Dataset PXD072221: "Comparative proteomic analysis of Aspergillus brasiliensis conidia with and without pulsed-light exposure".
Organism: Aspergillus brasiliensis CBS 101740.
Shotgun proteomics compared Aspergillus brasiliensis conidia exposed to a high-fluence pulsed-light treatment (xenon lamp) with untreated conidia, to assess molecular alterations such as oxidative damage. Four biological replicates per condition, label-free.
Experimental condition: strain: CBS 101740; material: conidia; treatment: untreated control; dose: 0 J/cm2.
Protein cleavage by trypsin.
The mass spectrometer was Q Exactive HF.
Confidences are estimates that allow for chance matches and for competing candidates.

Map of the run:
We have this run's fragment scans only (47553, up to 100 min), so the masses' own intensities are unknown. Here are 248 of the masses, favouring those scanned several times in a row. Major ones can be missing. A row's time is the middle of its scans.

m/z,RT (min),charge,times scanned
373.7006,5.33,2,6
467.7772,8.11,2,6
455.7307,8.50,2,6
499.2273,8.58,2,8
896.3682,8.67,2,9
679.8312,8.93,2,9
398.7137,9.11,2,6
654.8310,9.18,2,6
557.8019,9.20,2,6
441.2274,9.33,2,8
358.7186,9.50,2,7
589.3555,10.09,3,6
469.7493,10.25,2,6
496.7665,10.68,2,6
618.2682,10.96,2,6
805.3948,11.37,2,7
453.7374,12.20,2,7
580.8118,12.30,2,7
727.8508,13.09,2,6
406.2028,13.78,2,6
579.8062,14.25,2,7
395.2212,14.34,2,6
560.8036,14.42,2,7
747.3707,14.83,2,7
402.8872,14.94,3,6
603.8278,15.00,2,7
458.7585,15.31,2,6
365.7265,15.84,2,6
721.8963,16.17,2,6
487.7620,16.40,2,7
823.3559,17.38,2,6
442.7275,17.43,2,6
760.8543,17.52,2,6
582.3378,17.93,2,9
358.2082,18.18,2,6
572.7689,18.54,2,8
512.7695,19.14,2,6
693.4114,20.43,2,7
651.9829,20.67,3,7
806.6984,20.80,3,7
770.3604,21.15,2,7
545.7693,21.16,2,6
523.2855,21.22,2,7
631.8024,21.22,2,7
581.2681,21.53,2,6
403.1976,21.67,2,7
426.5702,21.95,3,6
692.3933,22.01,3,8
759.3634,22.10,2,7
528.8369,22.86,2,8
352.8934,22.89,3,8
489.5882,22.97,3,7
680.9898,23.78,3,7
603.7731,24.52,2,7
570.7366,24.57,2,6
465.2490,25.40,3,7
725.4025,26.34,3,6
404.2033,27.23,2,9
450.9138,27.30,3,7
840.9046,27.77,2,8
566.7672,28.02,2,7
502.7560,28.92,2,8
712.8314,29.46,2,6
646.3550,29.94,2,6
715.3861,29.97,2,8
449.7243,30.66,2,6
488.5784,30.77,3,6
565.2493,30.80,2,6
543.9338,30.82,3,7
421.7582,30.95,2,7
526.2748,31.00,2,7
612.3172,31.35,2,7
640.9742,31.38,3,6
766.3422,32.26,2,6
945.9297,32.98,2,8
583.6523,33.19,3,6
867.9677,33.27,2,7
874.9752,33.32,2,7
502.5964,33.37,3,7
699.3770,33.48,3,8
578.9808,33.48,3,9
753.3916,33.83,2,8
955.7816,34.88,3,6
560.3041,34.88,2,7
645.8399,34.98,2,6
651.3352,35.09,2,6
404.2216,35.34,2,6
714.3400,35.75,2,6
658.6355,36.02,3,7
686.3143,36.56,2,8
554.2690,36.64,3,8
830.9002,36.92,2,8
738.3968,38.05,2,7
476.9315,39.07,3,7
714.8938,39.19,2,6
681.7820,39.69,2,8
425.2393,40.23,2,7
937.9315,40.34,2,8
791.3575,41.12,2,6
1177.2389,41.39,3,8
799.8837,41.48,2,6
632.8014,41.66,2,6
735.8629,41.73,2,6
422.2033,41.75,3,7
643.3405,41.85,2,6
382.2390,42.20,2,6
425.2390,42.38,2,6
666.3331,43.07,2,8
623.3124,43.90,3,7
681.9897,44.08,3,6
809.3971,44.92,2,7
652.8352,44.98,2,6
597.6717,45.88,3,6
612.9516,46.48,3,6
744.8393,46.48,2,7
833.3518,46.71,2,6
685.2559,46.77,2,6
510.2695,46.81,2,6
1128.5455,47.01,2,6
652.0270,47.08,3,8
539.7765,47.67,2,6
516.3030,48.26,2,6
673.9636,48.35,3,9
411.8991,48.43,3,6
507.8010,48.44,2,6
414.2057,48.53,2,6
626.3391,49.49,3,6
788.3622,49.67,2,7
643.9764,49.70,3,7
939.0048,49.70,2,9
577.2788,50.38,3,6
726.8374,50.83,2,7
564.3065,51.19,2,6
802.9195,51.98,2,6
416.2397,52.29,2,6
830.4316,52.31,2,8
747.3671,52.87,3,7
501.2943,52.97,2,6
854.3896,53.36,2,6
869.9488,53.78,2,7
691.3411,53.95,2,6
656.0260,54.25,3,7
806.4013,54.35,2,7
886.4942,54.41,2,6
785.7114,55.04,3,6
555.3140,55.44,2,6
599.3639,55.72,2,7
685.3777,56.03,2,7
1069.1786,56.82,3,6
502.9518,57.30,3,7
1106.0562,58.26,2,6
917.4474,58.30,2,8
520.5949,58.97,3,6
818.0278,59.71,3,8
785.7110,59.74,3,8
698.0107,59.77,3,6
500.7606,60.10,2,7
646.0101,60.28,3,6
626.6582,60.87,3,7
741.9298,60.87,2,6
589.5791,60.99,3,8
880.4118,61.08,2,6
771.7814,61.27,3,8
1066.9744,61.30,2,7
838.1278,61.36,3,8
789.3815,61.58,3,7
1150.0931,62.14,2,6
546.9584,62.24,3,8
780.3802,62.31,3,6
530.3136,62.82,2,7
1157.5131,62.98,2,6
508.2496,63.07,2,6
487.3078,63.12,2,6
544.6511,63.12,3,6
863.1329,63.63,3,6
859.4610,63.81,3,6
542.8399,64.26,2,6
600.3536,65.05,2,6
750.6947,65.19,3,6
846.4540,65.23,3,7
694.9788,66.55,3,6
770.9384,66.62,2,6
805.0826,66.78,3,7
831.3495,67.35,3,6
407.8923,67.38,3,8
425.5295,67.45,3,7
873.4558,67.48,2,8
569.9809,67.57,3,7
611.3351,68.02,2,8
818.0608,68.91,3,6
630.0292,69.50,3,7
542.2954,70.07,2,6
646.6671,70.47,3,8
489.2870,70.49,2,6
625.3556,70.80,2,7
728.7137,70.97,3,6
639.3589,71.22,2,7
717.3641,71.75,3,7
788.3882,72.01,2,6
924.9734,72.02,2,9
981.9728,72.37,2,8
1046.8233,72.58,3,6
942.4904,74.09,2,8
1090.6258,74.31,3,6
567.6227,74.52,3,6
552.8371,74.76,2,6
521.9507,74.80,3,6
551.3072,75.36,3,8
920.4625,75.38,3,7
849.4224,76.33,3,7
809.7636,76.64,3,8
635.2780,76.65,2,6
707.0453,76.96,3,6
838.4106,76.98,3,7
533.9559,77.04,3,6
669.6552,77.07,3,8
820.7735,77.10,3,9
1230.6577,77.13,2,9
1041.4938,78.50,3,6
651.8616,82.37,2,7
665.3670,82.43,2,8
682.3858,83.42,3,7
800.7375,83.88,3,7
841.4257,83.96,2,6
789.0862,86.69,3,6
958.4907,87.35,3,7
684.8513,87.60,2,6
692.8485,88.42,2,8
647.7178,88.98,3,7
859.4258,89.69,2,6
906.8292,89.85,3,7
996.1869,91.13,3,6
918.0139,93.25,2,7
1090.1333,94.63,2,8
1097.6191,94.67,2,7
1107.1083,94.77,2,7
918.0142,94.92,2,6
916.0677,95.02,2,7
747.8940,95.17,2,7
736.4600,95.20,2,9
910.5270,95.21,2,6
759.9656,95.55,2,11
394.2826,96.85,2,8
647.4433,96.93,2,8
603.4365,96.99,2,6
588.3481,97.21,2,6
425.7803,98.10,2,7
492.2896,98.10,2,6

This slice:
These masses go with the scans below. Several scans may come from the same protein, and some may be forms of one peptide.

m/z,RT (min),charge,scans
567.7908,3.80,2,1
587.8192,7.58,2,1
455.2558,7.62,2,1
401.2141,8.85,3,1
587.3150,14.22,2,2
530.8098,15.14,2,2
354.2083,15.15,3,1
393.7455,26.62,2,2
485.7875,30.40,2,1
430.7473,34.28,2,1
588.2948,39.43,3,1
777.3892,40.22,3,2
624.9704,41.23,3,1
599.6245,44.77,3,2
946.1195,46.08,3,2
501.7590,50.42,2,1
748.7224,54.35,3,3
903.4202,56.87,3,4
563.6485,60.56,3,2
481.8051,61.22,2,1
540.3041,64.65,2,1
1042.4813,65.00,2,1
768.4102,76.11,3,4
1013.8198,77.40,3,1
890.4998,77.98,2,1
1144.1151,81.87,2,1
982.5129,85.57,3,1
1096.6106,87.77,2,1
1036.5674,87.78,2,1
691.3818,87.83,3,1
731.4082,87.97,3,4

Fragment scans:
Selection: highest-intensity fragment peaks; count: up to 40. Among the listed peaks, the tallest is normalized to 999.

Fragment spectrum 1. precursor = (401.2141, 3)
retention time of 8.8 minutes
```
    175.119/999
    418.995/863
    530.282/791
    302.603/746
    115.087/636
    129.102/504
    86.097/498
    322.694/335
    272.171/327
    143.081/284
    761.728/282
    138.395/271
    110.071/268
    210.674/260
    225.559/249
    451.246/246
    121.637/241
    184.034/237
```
Best candidate: AASAQEAIERR (0.80)
Protein: Cytoskeleton assembly control protein Sla2 (ASPBRDRAFT_61705, A0A1L9V320), if the peptide is right
Peak labels:
86.097 → L/I immonium
115.087 → a2
143.081 → b2
175.119 → y1
322.694 → y5++
451.246 → y7++
530.282 → y9++

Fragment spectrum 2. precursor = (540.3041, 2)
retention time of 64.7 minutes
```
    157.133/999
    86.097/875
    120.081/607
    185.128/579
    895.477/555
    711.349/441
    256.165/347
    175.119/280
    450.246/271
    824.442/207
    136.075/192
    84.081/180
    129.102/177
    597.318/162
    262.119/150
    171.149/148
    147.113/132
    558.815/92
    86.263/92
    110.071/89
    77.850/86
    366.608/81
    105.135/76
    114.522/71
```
Best candidate: AIAINFGFAR (0.99)
Protein: glutamine--tRNA ligase (ASPBRDRAFT_46616, A0A1L9UA31)
Peak labels:
86.097 → L/I immonium
120.081 → F immonium
157.133 → a2
175.119 → y1
185.128 → b2
256.165 → b3
262.119 → int. NF
450.246 → y4
597.318 → y5
824.442 → y7
895.477 → y8

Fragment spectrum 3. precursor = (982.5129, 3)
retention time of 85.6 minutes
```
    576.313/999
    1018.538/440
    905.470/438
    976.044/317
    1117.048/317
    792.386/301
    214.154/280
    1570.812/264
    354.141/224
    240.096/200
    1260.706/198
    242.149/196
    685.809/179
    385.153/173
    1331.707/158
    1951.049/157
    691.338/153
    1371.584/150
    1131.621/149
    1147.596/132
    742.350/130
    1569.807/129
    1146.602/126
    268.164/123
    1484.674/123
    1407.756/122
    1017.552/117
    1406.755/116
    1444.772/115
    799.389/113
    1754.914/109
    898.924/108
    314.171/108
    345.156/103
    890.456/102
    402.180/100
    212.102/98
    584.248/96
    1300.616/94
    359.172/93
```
Best candidate: QLC[Carbamidomethyl]ITSADGHTGFLIAELILTDPNFAK (0.90)
Protein: NmrA-like domain-containing protein (ASPBRDRAFT_208055, A0A1L9UF33)
Peak labels:
212.102 → int. PN
214.154 → a2
242.149 → b2
314.171 → int. IAE
359.172 → int. PNF
385.153 → b3-NH3
402.180 → b3
576.313 → y5
685.809 → b13-H2O++
691.338 → y6
742.350 → b14-H2O++
792.386 → y7
799.389 → b15-NH3++
898.924 → b17-H2O++
905.470 → y8
1331.707 → y12
1371.584 → b13-NH3
1484.674 → b14-NH3

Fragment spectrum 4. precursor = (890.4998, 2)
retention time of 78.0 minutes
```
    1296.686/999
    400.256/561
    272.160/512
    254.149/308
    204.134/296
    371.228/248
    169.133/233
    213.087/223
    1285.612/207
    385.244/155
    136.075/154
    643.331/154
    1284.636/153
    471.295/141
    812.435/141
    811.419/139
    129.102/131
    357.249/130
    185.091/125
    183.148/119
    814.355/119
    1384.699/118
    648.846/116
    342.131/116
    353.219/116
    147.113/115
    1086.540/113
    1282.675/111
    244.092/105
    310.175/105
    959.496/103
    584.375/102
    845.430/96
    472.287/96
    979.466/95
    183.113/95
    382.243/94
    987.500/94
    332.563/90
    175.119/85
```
Best candidate: ISALVPLVQESYGIYK (0.90)
Protein: Cytoskeleton assembly control protein Sla2 (ASPBRDRAFT_61705, A0A1L9V320)
Peak labels:
129.102 → y1-H2O
136.075 → Y immonium
147.113 → y1
183.113 → b2-H2O
254.149 → b3-H2O
272.160 → b3
310.175 → y2
357.249 → a4
371.228 → int. SALV
385.244 → b4
648.846 → y11++
1086.540 → y9
1296.686 → y11

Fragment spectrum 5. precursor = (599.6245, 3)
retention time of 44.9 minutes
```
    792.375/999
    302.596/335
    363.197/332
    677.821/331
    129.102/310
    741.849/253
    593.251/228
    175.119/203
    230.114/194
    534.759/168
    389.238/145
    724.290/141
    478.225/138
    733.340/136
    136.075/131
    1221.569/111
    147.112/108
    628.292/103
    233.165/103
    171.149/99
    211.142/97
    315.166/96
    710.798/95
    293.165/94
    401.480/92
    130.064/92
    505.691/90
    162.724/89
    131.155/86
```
Best candidate: GGVTQVRVEFMDDTSR (0.99)
Protein: 40S ribosomal protein S28 (ASPBRDRAFT_48680, A0A1L9U4Y6)
Peak labels:
175.119 → y1
230.114 → int. TQ
315.166 → b4
363.197 → y3
478.225 → y4
593.251 → y5
628.292 → y10++
677.821 → y11++
724.290 → y6
733.340 → y12-NH3++
741.849 → y12++
792.375 → y13++

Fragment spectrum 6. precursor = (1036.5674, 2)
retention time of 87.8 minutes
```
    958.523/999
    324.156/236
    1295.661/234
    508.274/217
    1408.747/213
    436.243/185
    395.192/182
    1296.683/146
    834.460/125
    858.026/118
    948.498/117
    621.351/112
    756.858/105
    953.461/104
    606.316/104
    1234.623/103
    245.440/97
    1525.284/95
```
Best candidate: GVPPEAILSFINELGVTTSK (0.90)
Protein: glutamine--tRNA ligase (ASPBRDRAFT_46616, A0A1L9UA31)
Peak labels:
324.156 → int. PPE
395.192 → int. PPEA
436.243 → y4
508.274 → int. PPEAI
834.460 → y8
948.498 → y9
958.523 → y18++
1295.661 → y12
1408.747 → y13

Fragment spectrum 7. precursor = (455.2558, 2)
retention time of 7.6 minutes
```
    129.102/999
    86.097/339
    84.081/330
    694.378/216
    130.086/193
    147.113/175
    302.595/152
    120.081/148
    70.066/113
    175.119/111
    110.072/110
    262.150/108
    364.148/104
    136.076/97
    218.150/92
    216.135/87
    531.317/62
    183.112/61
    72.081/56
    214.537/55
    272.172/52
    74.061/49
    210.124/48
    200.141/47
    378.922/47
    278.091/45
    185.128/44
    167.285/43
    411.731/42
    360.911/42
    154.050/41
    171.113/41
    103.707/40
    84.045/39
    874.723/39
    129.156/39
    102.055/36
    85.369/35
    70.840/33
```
Best candidate: SKYEALAK (0.70)
Protein: Cytoskeleton assembly control protein Sla2 (ASPBRDRAFT_61705, A0A1L9V320), if the peptide is right
Peak labels:
84.045 → E-H2O immonium
84.081 → K-NH3 immonium
86.097 → L/I immonium
102.055 → E immonium
129.102 → y1-H2O
130.086 → y1-NH3
136.076 → Y immonium
147.113 → y1
200.141 → y2-H2O
216.135 → b2
218.150 → y2
364.148 → int. YEA
531.317 → y5
694.378 → y6

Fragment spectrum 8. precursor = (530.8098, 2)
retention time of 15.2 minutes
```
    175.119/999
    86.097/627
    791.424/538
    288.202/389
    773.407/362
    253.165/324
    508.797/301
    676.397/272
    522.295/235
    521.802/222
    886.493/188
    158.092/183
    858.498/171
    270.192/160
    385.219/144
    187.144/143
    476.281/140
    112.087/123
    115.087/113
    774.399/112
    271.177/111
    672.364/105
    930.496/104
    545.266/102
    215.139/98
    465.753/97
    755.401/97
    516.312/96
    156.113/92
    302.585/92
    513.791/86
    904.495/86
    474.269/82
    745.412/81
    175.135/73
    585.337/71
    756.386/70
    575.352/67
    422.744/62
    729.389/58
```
Best candidate: LRDTVSTLR (0.99)
Protein: NmrA-like domain-containing protein (ASPBRDRAFT_208055, A0A1L9UF33)
Peak labels:
86.097 → L/I immonium
112.087 → R-NH3 immonium
158.092 → y1-NH3
175.119 → y1
187.144 → int. TL-CO
215.139 → int. TL
253.165 → b2-NH3
270.192 → b2
271.177 → y2-NH3
288.202 → y2
385.219 → b3
465.753 → y8-NH3++
474.269 → y8++
476.281 → y4
521.802 → precursor-H2O++
522.295 → precursor-NH3++
575.352 → y5
585.337 → b5
672.364 → b6
676.397 → y6
755.401 → b7-H2O
756.386 → b7-NH3
773.407 → b7
774.399 → y7-NH3
791.424 → y7
858.498 → a8
886.493 → b8
930.496 → y8-NH3

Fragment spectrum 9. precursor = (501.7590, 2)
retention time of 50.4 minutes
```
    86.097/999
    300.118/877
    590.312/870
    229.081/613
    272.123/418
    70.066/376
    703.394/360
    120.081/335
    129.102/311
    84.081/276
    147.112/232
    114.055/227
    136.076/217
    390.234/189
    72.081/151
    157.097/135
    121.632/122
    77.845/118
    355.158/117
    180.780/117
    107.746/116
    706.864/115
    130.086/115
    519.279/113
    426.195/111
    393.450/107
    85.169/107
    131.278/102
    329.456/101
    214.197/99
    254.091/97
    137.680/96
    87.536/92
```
Best candidate: [Acetyl]-ADAIAEATAK (0.99)
Protein: glutamine--tRNA ligase (ASPBRDRAFT_46616, A0A1L9UA31)
Peak labels:
84.081 → K-NH3 immonium
86.097 → L/I immonium
114.055 → b1
129.102 → y1-H2O
130.086 → y1-NH3
147.112 → y1
229.081 → b2
272.123 → a3
300.118 → b3
390.234 → y4
519.279 → y5
590.312 → y6
703.394 → y7

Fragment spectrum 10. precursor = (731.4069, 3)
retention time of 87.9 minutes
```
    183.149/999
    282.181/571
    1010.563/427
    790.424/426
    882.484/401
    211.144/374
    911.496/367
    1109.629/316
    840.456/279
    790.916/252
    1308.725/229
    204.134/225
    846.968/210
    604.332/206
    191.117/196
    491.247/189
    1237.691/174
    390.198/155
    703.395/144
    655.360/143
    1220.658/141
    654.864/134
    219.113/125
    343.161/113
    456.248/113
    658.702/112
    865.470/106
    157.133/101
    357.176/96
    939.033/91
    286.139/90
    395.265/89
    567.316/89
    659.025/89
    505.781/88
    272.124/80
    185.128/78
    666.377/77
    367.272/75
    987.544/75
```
Best candidate: FAPIALGDVAQVVAHVLTGEGK (0.99)
Protein: NmrA-like domain-containing protein (ASPBRDRAFT_208055, A0A1L9UF33)
Peak labels:
157.133 → int. IA-CO
183.149 → int. PI-CO
185.128 → int. IA
191.117 → a2
204.134 → y2
211.144 → int. PI
219.113 → b2
272.124 → int. GDV
282.181 → int. API
286.139 → int. LGD
343.161 → int. GDVA
357.176 → int. ALGD
390.198 → y4
395.265 → int. PIAL
456.248 → y9++
491.247 → y5
505.781 → y10++
567.316 → int. PIALGD
604.332 → y6
654.864 → y13++
655.360 → y13++ M+1
658.702 → y20+++
703.395 → y7
790.424 → y16++
840.456 → y8
846.968 → y17++
882.484 → y18++
911.496 → y9
939.033 → y19++
987.544 → y20++
1010.563 → y10
1109.629 → y11
1220.658 → y12-NH3
1237.691 → y12
1308.725 → y13

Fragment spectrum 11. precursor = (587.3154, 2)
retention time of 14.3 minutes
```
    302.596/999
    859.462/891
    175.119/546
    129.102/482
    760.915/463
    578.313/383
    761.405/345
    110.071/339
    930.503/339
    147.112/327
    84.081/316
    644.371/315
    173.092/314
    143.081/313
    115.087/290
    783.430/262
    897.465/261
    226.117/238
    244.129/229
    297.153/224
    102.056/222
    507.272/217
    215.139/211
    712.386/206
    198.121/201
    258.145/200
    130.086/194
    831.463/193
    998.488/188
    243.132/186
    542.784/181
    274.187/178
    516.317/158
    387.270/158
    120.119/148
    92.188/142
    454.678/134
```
Best candidate: AATASQQEIVR (0.99)
Protein: Cytoskeleton assembly control protein Sla2 (ASPBRDRAFT_61705, A0A1L9V320)
Peak labels:
102.056 → E immonium
115.087 → a2
143.081 → b2
173.092 → int. AT
175.119 → y1
215.139 → int. EI-CO
226.117 → b3-H2O
243.132 → int. EI
244.129 → b3
274.187 → y2
297.153 → b4-H2O
387.270 → y3
507.272 → y9-H2O++
516.317 → y4
578.313 → precursor-H2O++
644.371 → y5
859.462 → y7
930.503 → y8

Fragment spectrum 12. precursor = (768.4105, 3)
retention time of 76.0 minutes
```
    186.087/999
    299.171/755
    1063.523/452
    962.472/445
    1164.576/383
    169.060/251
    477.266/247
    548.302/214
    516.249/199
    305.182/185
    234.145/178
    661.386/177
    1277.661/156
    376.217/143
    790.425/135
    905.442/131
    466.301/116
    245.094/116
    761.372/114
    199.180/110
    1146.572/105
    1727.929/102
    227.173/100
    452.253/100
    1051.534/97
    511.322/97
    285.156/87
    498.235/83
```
Best candidate: GQLIVLTGPM[Oxidation]LTTGDELATAASK (0.99)
Protein: NmrA-like domain-containing protein (ASPBRDRAFT_208055, A0A1L9UF33)
Peak labels:
169.060 → b2-NH3
186.087 → b2
199.180 → int. LI-CO
227.173 → int. LI
234.145 → y2
245.094 → int. PM[Oxidation]
299.171 → b3
305.182 → y3
376.217 → y4
477.266 → y5
511.322 → b5
548.302 → y6
661.386 → y7
761.372 → y15++
790.425 → y8
905.442 → y9
962.472 → y10
1063.523 → y11
1146.572 → y12-H2O
1164.576 → y12
1277.661 → y13

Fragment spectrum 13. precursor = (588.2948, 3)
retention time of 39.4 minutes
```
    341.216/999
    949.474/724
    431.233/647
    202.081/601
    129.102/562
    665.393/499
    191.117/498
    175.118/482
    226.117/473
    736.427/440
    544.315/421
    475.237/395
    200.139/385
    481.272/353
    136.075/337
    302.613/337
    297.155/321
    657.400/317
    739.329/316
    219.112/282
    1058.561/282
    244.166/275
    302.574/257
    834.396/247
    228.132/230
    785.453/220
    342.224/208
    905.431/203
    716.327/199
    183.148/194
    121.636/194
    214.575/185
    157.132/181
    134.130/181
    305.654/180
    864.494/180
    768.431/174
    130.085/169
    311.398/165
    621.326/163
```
Best candidate: FANDEKSADQLINAAR (0.90)
Protein: Cytoskeleton assembly control protein Sla2 (ASPBRDRAFT_61705, A0A1L9V320)
Peak labels:
175.118 → y1
191.117 → a2
219.112 → b2
341.216 → int. LIN
431.233 → y4
544.315 → y5
657.400 → y6
768.431 → y7-NH3
785.453 → y7
1058.561 → y10

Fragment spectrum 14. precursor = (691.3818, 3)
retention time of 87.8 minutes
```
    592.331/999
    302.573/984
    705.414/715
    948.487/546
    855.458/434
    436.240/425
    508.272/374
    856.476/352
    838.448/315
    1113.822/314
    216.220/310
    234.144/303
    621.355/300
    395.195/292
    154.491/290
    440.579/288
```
Best candidate: GVPPEAILSFINELGVTTSK (0.90)
Protein: glutamine--tRNA ligase (ASPBRDRAFT_46616, A0A1L9UA31)
Peak labels:
234.144 → y2
395.195 → int. PPEA
436.240 → y4
592.331 → y6
705.414 → y7

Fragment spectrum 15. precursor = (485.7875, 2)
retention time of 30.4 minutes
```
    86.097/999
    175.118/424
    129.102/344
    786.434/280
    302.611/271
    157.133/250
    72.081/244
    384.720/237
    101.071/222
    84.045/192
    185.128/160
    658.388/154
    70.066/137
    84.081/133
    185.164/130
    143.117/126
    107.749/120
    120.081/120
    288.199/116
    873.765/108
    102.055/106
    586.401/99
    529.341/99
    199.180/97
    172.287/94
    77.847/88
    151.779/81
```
Best candidate: LAQEQLLR (0.99)
Protein: Cytoskeleton assembly control protein Sla2 (ASPBRDRAFT_61705, A0A1L9V320)
Peak labels:
84.045 → E-H2O immonium
86.097 → L/I immonium
101.071 → Q immonium
102.055 → E immonium
157.133 → a2
175.118 → y1
185.128 → b2
288.199 → y2
384.720 → y6-H2O++
529.341 → y4
658.388 → y5
786.434 → y6

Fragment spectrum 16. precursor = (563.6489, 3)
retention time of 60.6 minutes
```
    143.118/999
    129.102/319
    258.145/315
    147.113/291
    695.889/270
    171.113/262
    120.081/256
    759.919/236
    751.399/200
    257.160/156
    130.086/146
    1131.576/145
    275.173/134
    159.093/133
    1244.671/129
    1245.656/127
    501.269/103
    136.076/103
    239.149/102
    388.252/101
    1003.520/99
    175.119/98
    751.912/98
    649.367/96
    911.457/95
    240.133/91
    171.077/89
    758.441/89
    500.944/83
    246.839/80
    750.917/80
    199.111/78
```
Best candidate: GLQSFRLEGLEALQK (0.90)
Protein: Cytoskeleton assembly control protein Sla2 (ASPBRDRAFT_61705, A0A1L9V320)
Peak labels:
120.081 → F immonium
129.102 → y1-H2O
130.086 → y1-NH3
143.118 → a2
147.113 → y1
171.113 → b2
257.160 → y2-H2O
258.145 → y2-NH3
275.173 → y2
388.252 → y3
695.889 → y12++
750.917 → y13-H2O++
751.399 → y13-NH3++
758.441 → y7
759.919 → y13++

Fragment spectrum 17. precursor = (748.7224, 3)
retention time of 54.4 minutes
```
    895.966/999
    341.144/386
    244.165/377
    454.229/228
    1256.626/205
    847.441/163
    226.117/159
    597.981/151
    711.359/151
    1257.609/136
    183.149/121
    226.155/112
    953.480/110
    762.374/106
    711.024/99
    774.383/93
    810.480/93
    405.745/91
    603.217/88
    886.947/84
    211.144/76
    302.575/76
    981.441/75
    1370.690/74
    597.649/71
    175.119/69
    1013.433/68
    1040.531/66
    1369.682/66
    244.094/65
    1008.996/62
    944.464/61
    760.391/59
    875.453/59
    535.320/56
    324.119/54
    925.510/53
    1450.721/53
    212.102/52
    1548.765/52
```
Best candidate: LPQDPPNLLSEDDERPALPK (0.99)
Protein: Cytoskeleton assembly control protein Sla2 (ASPBRDRAFT_61705, A0A1L9V320)
Peak labels:
183.149 → a2
211.144 → b2
212.102 → int. PN
226.117 → int. PQ
226.155 → y2-H2O
244.094 → int. QD
244.165 → y2
341.144 → int. PQD
405.745 → y7++
454.229 → b4
535.320 → int. PPNLL
711.024 → y19+++
711.359 → y19+++ M+1
762.374 → b7
810.480 → y7
847.441 → y15++
875.453 → b8
886.947 → y16-H2O++
895.966 → y16++
925.510 → y8
944.464 → b17++
953.480 → y17++
1008.996 → y18-NH3++
1040.531 → y9
1256.626 → y11
1369.682 → y12
1370.690 → y12 M+1

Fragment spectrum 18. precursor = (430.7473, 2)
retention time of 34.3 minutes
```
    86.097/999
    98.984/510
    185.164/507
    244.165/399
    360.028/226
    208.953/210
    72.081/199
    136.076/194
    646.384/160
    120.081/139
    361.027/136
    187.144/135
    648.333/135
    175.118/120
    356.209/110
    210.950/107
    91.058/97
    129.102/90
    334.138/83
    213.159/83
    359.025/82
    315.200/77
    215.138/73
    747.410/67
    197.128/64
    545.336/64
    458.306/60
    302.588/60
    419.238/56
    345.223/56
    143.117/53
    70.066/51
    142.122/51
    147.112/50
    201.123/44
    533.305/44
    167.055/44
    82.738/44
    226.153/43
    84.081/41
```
Best candidate: LVDAFAPK (0.99)
Protein: Cytoskeleton assembly control protein Sla2 (ASPBRDRAFT_61705, A0A1L9V320)
Peak labels:
70.066 → P immonium
72.081 → V immonium
84.081 → K-NH3 immonium
86.097 → L/I immonium
120.081 → F immonium
129.102 → y1-H2O
147.112 → y1
185.164 → a2
213.159 → b2
226.153 → y2-H2O
244.165 → y2
315.200 → y3
334.138 → int. DAF
533.305 → y5
648.333 → y6

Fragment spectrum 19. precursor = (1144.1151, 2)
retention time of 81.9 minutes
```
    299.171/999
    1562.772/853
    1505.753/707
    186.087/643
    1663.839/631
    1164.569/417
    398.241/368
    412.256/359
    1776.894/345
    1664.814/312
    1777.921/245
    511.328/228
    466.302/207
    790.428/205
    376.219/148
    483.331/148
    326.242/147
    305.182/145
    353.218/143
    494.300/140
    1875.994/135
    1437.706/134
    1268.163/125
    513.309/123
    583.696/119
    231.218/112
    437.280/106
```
Against scan 12, this peptide measures about 15.99 Da lighter. Shared peaks include that scan's b2, b3, b5, y3, y4, y8 and y12.
Best candidate: GQLIVLTGPMLTTGDELATAASK (0.99)
Protein: NmrA-like domain-containing protein (ASPBRDRAFT_208055, A0A1L9UF33)
Peak labels:
186.087 → b2
299.171 → b3
305.182 → y3
326.242 → int. LIV
376.219 → y4
412.256 → b4
483.331 → a5
494.300 → b5-NH3
511.328 → b5
790.428 → y8
1164.569 → y12
1505.753 → y15
1562.772 → y16
1663.839 → y17
1776.894 → y18
1875.994 → y19

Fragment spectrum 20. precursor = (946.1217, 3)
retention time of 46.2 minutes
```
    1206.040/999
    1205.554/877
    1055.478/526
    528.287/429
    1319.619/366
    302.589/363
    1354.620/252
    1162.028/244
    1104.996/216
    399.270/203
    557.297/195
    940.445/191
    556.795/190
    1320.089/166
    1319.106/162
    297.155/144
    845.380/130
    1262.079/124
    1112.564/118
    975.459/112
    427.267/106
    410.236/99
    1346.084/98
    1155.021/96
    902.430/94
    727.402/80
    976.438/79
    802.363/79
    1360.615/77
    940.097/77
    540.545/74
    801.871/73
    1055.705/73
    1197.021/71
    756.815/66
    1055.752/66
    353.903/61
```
Best candidate: KANISNVC[Carbamidomethyl]FLSSAGC[Carbamidomethyl]DLAERDQQPR (0.99)
Protein: NmrA-like domain-containing protein (ASPBRDRAFT_208055, A0A1L9UF33)
Peak labels:
297.155 → b3-NH3
399.270 → a4
410.236 → b4-NH3
427.267 → b4
528.287 → y4
556.795 → y9++
557.297 → y9++ M+1
727.402 → b7
801.871 → y14++
845.380 → y15++
940.445 → precursor-NH3+++
975.459 → y17++
1055.478 → y18++
1104.996 → y19++
1112.564 → y9
1155.021 → b21++
1162.028 → y20++
1197.021 → y21-NH3++
1205.554 → y21++
1262.079 → y22++
1319.106 → y23++
1319.619 → y23++ M+1
1354.620 → y24++

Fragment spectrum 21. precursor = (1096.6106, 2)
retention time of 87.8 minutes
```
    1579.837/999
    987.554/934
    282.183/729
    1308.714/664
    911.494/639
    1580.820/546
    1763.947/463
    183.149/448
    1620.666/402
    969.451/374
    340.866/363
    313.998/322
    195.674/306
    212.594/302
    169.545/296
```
The same neutral mass as scan 10, at another charge and at about the same time. The peaks in common include that scan's y9, y13 and y20++.
Best candidate: FAPIALGDVAQVVAHVLTGEGK (0.60)
Protein: NmrA-like domain-containing protein (ASPBRDRAFT_208055, A0A1L9UF33), if the peptide is right
Peak labels:
911.494 → y9
987.554 → y20++
1308.714 → y13
1579.837 → y16
1763.947 → y18

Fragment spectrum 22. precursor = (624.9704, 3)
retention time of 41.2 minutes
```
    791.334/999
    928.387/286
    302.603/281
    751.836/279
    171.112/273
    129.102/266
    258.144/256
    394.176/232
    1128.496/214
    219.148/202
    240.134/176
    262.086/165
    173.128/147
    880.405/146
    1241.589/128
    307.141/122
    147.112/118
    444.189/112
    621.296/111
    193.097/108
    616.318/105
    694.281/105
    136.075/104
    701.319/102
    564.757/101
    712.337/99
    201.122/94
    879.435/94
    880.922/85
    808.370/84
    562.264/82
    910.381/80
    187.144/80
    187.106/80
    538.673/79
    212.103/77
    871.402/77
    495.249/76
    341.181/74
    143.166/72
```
Best candidate: IGSLTC[Carbamidomethyl]LSIHPNADSC[Carbamidomethyl]K (0.99)
Protein: NmrA-like domain-containing protein (ASPBRDRAFT_208055, A0A1L9UF33)
Peak labels:
129.102 → y1-H2O
147.112 → y1
171.112 → b2
173.128 → int. SL-CO
201.122 → int. SL
212.103 → int. PN
240.134 → b3-H2O
258.144 → b3
262.086 → int. TC[Carbamidomethyl]
307.141 → y2
394.176 → y3
564.757 → y10++
621.296 → y11++
694.281 → y6
701.319 → y12++
751.836 → y13++
791.334 → y7
808.370 → y14++
871.402 → y16-H2O++
880.405 → y16++
910.381 → y8-H2O
928.387 → y8
1128.496 → y10
1241.589 → y11

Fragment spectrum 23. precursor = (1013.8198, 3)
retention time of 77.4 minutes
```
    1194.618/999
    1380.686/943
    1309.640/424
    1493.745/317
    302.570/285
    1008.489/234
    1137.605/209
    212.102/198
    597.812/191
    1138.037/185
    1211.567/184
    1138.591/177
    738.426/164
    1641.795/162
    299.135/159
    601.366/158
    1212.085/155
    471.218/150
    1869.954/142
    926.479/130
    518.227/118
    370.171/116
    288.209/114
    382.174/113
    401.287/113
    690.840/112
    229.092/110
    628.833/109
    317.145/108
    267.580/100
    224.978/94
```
Best candidate: ASASATEFSTAFNNFIADGPNSTHAEIIR (0.90)
Protein: Cytoskeleton assembly control protein Sla2 (ASPBRDRAFT_61705, A0A1L9V320)
Peak labels:
212.102 → b3-H2O
229.092 → int. NN
288.209 → y2
299.135 → b4-H2O
317.145 → b4
370.171 → b5-H2O
401.287 → y3
471.218 → b6-H2O
597.812 → y11++
601.366 → y5
690.840 → y13++
738.426 → y6
1008.489 → y18++
1137.605 → y10
1138.037 → y21++
1194.618 → y11
1309.640 → y12
1380.686 → y13
1493.745 → y14

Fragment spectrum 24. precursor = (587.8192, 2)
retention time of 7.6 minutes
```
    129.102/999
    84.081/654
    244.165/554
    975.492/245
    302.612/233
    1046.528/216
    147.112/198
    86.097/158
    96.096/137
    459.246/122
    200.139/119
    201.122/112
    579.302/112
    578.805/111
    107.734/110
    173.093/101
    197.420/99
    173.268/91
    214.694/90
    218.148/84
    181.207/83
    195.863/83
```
Best candidate: KATSIEETAPK (0.90)
Protein: Cytoskeleton assembly control protein Sla2 (ASPBRDRAFT_61705, A0A1L9V320)
Peak labels:
84.081 → K-NH3 immonium
86.097 → L/I immonium
129.102 → y1-H2O
147.112 → y1
200.139 → b2
244.165 → y2
578.805 → precursor-H2O++
579.302 → precursor-NH3++
975.492 → y9
1046.528 → y10

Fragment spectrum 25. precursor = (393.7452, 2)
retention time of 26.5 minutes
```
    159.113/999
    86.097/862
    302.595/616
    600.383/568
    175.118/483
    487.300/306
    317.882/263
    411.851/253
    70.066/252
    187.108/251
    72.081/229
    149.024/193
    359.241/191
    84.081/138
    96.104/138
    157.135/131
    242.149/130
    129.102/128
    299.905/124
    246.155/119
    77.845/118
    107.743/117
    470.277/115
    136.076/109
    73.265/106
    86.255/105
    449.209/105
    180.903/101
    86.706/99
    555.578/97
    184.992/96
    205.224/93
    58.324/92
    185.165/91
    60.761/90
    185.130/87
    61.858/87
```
Best candidate: SVIQIAR (0.99)
Protein: glutamine--tRNA ligase (ASPBRDRAFT_46616, A0A1L9UA31)
Peak labels:
72.081 → V immonium
86.097 → L/I immonium
157.135 → int. IA-CO
159.113 → a2
175.118 → y1
185.130 → int. IA
187.108 → b2
242.149 → int. IQ
246.155 → y2
359.241 → y3
470.277 → y4-NH3
487.300 → y4
600.383 → y5

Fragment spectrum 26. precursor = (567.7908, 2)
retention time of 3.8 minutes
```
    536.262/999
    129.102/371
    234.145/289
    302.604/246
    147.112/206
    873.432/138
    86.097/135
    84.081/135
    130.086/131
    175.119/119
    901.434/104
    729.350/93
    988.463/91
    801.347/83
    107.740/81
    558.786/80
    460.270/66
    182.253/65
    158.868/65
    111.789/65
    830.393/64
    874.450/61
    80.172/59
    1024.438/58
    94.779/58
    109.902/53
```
Best candidate: SQDRLETASK (0.90)
Protein: Cytoskeleton assembly control protein Sla2 (ASPBRDRAFT_61705, A0A1L9V320)
Peak labels:
84.081 → K-NH3 immonium
86.097 → L/I immonium
129.102 → y1-H2O
130.086 → y1-NH3
147.112 → y1
234.145 → y2
558.786 → precursor-H2O++
729.350 → b6
830.393 → b7
901.434 → b8
988.463 → b9

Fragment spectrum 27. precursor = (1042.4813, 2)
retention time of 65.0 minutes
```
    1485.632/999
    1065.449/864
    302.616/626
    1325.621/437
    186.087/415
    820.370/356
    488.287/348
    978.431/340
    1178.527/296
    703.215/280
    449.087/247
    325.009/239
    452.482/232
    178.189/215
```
Best candidate: ANISNVC[Carbamidomethyl]FLSSAGC[Carbamidomethyl]DLAER (0.90)
Protein: NmrA-like domain-containing protein (ASPBRDRAFT_208055, A0A1L9UF33)
Peak labels:
186.087 → b2
488.287 → y4
820.370 → y7
978.431 → y9
1065.449 → y10
1178.527 → y11
1325.621 → y12
1485.632 → y13

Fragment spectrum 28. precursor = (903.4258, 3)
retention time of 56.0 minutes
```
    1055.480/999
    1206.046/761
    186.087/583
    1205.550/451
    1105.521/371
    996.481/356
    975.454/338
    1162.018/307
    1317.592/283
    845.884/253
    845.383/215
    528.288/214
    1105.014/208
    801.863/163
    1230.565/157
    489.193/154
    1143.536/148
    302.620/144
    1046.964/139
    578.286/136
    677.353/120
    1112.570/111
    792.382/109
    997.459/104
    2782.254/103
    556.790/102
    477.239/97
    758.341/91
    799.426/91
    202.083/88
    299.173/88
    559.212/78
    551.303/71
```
Against scan 20, this peptide measures about 128.09 Da lighter. Recurring here: that scan's y9++, y14++, y15++, y17++, y18++, y19++, y20++ and y21++. Shifted by that mass: scan 20's b4 to 299.173 (b3 here).
Best candidate: ANISNVC[Carbamidomethyl]FLSSAGC[Carbamidomethyl]DLAERDQQPR (0.99)
Protein: NmrA-like domain-containing protein (ASPBRDRAFT_208055, A0A1L9UF33)
Peak labels:
186.087 → b2
202.083 → int. SN
299.173 → b3
528.288 → y4
556.790 → y9++
758.341 → y13++
799.426 → y6
801.863 → y14++
845.383 → y15++
845.884 → y15++ M+1
975.454 → y17++
1046.964 → y18-NH3++
1055.480 → y18++
1105.014 → y19++
1105.521 → y19++ M+1
1112.570 → y9
1162.018 → y20++
1205.550 → y21++
1206.046 → y21++ M+1
Further peaks fit a co-eluting peptide: DTSNASSFGFDVTSSQR [z=2] - y4 477.239, b5 489.193, y5 578.286, y6 677.353, y7 792.382, y10 1143.536, y11 1230.565

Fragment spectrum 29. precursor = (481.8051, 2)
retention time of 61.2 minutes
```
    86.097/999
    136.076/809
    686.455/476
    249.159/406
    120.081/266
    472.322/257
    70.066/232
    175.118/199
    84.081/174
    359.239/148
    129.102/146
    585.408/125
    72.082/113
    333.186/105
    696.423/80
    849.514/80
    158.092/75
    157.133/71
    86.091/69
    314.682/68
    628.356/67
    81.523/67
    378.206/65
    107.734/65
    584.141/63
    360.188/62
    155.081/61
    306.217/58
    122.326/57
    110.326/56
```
Best candidate: LYTLIALR (0.99)
Protein: glutamine--tRNA ligase (ASPBRDRAFT_46616, A0A1L9UA31)
Peak labels:
86.097 → L/I immonium
136.076 → Y immonium
158.092 → y1-NH3
175.118 → y1
249.159 → a2
359.239 → y3
360.188 → b3-H2O
472.322 → y4
585.408 → y5
686.455 → y6
849.514 → y7

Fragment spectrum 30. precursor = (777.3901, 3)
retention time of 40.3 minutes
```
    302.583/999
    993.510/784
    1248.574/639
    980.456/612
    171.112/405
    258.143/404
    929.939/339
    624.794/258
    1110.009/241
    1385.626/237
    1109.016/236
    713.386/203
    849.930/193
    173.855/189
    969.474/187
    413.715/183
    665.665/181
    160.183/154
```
Relative to scan 22, this peptide measures about 457.26 Da heavier. The peaks in common include that scan's b2 and b3. Moved by the same mass, divided by the ion's charge: that scan's y7 to 1248.574 (y11 here), y8 to 1385.626 (y12 here), y11++ to 849.930 (y15++ here), y12++ to 929.939 (y16++ here), y13++ to 980.456 (y17++ here).
Best candidate: IGSLTC[Carbamidomethyl]LSIHPNADSC[Carbamidomethyl]KELSK (0.90)
Protein: NmrA-like domain-containing protein (ASPBRDRAFT_208055, A0A1L9UF33)
Peak labels:
171.112 → b2
258.143 → b3
624.794 → y11++
849.930 → y15++
929.939 → y16++
980.456 → y17++
1109.016 → y20++
1248.574 → y11
1385.626 → y12

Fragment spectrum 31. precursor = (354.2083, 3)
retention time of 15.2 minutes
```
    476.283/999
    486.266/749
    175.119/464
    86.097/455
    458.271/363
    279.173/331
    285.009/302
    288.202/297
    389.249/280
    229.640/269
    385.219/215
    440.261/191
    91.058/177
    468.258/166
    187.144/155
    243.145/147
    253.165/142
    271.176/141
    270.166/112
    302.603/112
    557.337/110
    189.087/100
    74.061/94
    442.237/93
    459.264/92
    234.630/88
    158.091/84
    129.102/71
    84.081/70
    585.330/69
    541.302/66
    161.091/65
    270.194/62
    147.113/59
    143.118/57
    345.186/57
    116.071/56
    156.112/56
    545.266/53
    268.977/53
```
The same neutral mass as scan 8, in a different charge state and at about the same time. The peaks in common include scan 8's b2, b3, b5, y1, y2 and y4.
Best candidate: LRDTVSTLR (0.99)
Protein: NmrA-like domain-containing protein (ASPBRDRAFT_208055, A0A1L9UF33)
Peak labels:
74.061 → T immonium
86.097 → L/I immonium
158.091 → y1-NH3
161.091 → int. ST-CO
175.119 → y1
189.087 → int. ST
229.640 → y4-H2O++
234.630 → b4-H2O++
253.165 → b2-NH3
270.194 → b2
271.176 → y2-NH3
279.173 → y5-H2O++
288.202 → y2
385.219 → b3
389.249 → y3
458.271 → y4-H2O
468.258 → b4-H2O
476.283 → y4
486.266 → b4
557.337 → y5-H2O
585.330 → b5

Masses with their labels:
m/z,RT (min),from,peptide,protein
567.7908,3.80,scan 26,SQDRLETASK,Cytoskeleton assembly control protein Sla2 (A0A1L9V320)
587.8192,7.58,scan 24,KATSIEETAPK,Cytoskeleton assembly control protein Sla2 (A0A1L9V320)
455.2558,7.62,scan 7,SKYEALAK (uncertain),"Cytoskeleton assembly control protein Sla2 (A0A1L9V320), if the peptide is right"
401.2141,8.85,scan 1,AASAQEAIERR (uncertain),"Cytoskeleton assembly control protein Sla2 (A0A1L9V320), if the peptide is right"
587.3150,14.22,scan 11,AATASQQEIVR,Cytoskeleton assembly control protein Sla2 (A0A1L9V320)
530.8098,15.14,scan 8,LRDTVSTLR,NmrA-like domain-containing protein (A0A1L9UF33)
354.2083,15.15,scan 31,LRDTVSTLR,NmrA-like domain-containing protein (A0A1L9UF33)
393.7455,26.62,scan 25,SVIQIAR,glutamine--tRNA ligase (A0A1L9UA31)
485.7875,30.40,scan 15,LAQEQLLR,Cytoskeleton assembly control protein Sla2 (A0A1L9V320)
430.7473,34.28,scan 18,LVDAFAPK,Cytoskeleton assembly control protein Sla2 (A0A1L9V320)
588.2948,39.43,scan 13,FANDEKSADQLINAAR,Cytoskeleton assembly control protein Sla2 (A0A1L9V320)
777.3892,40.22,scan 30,IGSLTC[Carbamidomethyl]LSIHPNADSC[Carbamidomethyl]KELSK,NmrA-like domain-containing protein (A0A1L9UF33)
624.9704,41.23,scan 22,IGSLTC[Carbamidomethyl]LSIHPNADSC[Carbamidomethyl]K,NmrA-like domain-containing protein (A0A1L9UF33)
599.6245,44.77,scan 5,GGVTQVRVEFMDDTSR,40S ribosomal protein S28 (A0A1L9U4Y6)
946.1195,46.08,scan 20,KANISNVC[Carbamidomethyl]FLSSAGC[Carbamidomethyl]DLAERDQQPR,NmrA-like domain-containing protein (A0A1L9UF33)
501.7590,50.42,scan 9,[Acetyl]-ADAIAEATAK,glutamine--tRNA ligase (A0A1L9UA31)
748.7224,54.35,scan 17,LPQDPPNLLSEDDERPALPK,Cytoskeleton assembly control protein Sla2 (A0A1L9V320)
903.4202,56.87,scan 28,ANISNVC[Carbamidomethyl]FLSSAGC[Carbamidomethyl]DLAERDQQPR,NmrA-like domain-containing protein (A0A1L9UF33)
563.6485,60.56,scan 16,GLQSFRLEGLEALQK,Cytoskeleton assembly control protein Sla2 (A0A1L9V320)
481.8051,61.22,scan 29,LYTLIALR,glutamine--tRNA ligase (A0A1L9UA31)
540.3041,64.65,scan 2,AIAINFGFAR,glutamine--tRNA ligase (A0A1L9UA31)
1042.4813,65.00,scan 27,ANISNVC[Carbamidomethyl]FLSSAGC[Carbamidomethyl]DLAER,NmrA-like domain-containing protein (A0A1L9UF33)
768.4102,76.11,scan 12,GQLIVLTGPM[Oxidation]LTTGDELATAASK,NmrA-like domain-containing protein (A0A1L9UF33)
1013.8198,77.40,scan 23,ASASATEFSTAFNNFIADGPNSTHAEIIR,Cytoskeleton assembly control protein Sla2 (A0A1L9V320)
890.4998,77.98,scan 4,ISALVPLVQESYGIYK,Cytoskeleton assembly control protein Sla2 (A0A1L9V320)
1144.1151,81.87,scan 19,GQLIVLTGPMLTTGDELATAASK,NmrA-like domain-containing protein (A0A1L9UF33)
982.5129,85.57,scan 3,QLC[Carbamidomethyl]ITSADGHTGFLIAELILTDPNFAK,NmrA-like domain-containing protein (A0A1L9UF33)
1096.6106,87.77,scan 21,FAPIALGDVAQVVAHVLTGEGK (uncertain),"NmrA-like domain-containing protein (A0A1L9UF33), if the peptide is right"
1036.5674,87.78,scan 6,GVPPEAILSFINELGVTTSK,glutamine--tRNA ligase (A0A1L9UA31)
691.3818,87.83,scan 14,GVPPEAILSFINELGVTTSK,glutamine--tRNA ligase (A0A1L9UA31)
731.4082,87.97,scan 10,FAPIALGDVAQVVAHVLTGEGK,NmrA-like domain-containing protein (A0A1L9UF33)

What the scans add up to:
- Scans 2, 6, 9, 14, 25 and 29: 5 peptides of glutamine--tRNA ligase (ASPBRDRAFT_46616, A0A1L9UA31). These scans cover residues 2-11, 106-115, 350-357 and 360-386 of its 625 residues.
- Scans 3, 8, 10, 12, 19, 20, 22, 27, 28, 30 and 31: 9 peptides of NmrA-like domain-containing protein (ASPBRDRAFT_208055, A0A1L9UF33). These scans cover residues 4-30, 32-52, 65-73, 103-127, 188-209 and 218-240 of its 327 residues. Scan 21 may belong here too.
- Scans 4, 11, 13, 15, 16, 17, 18, 23, 24 and 26: 10 peptides of Cytoskeleton assembly control protein Sla2 (ASPBRDRAFT_61705, A0A1L9V320). These scans cover residues 14-24, 184-199, 254-273, 354-361, 679-707, 729-744, 756-770, 791-798, 869-879 and 960-969 of its 1043 residues. Scans 1 and 7 may belong here too.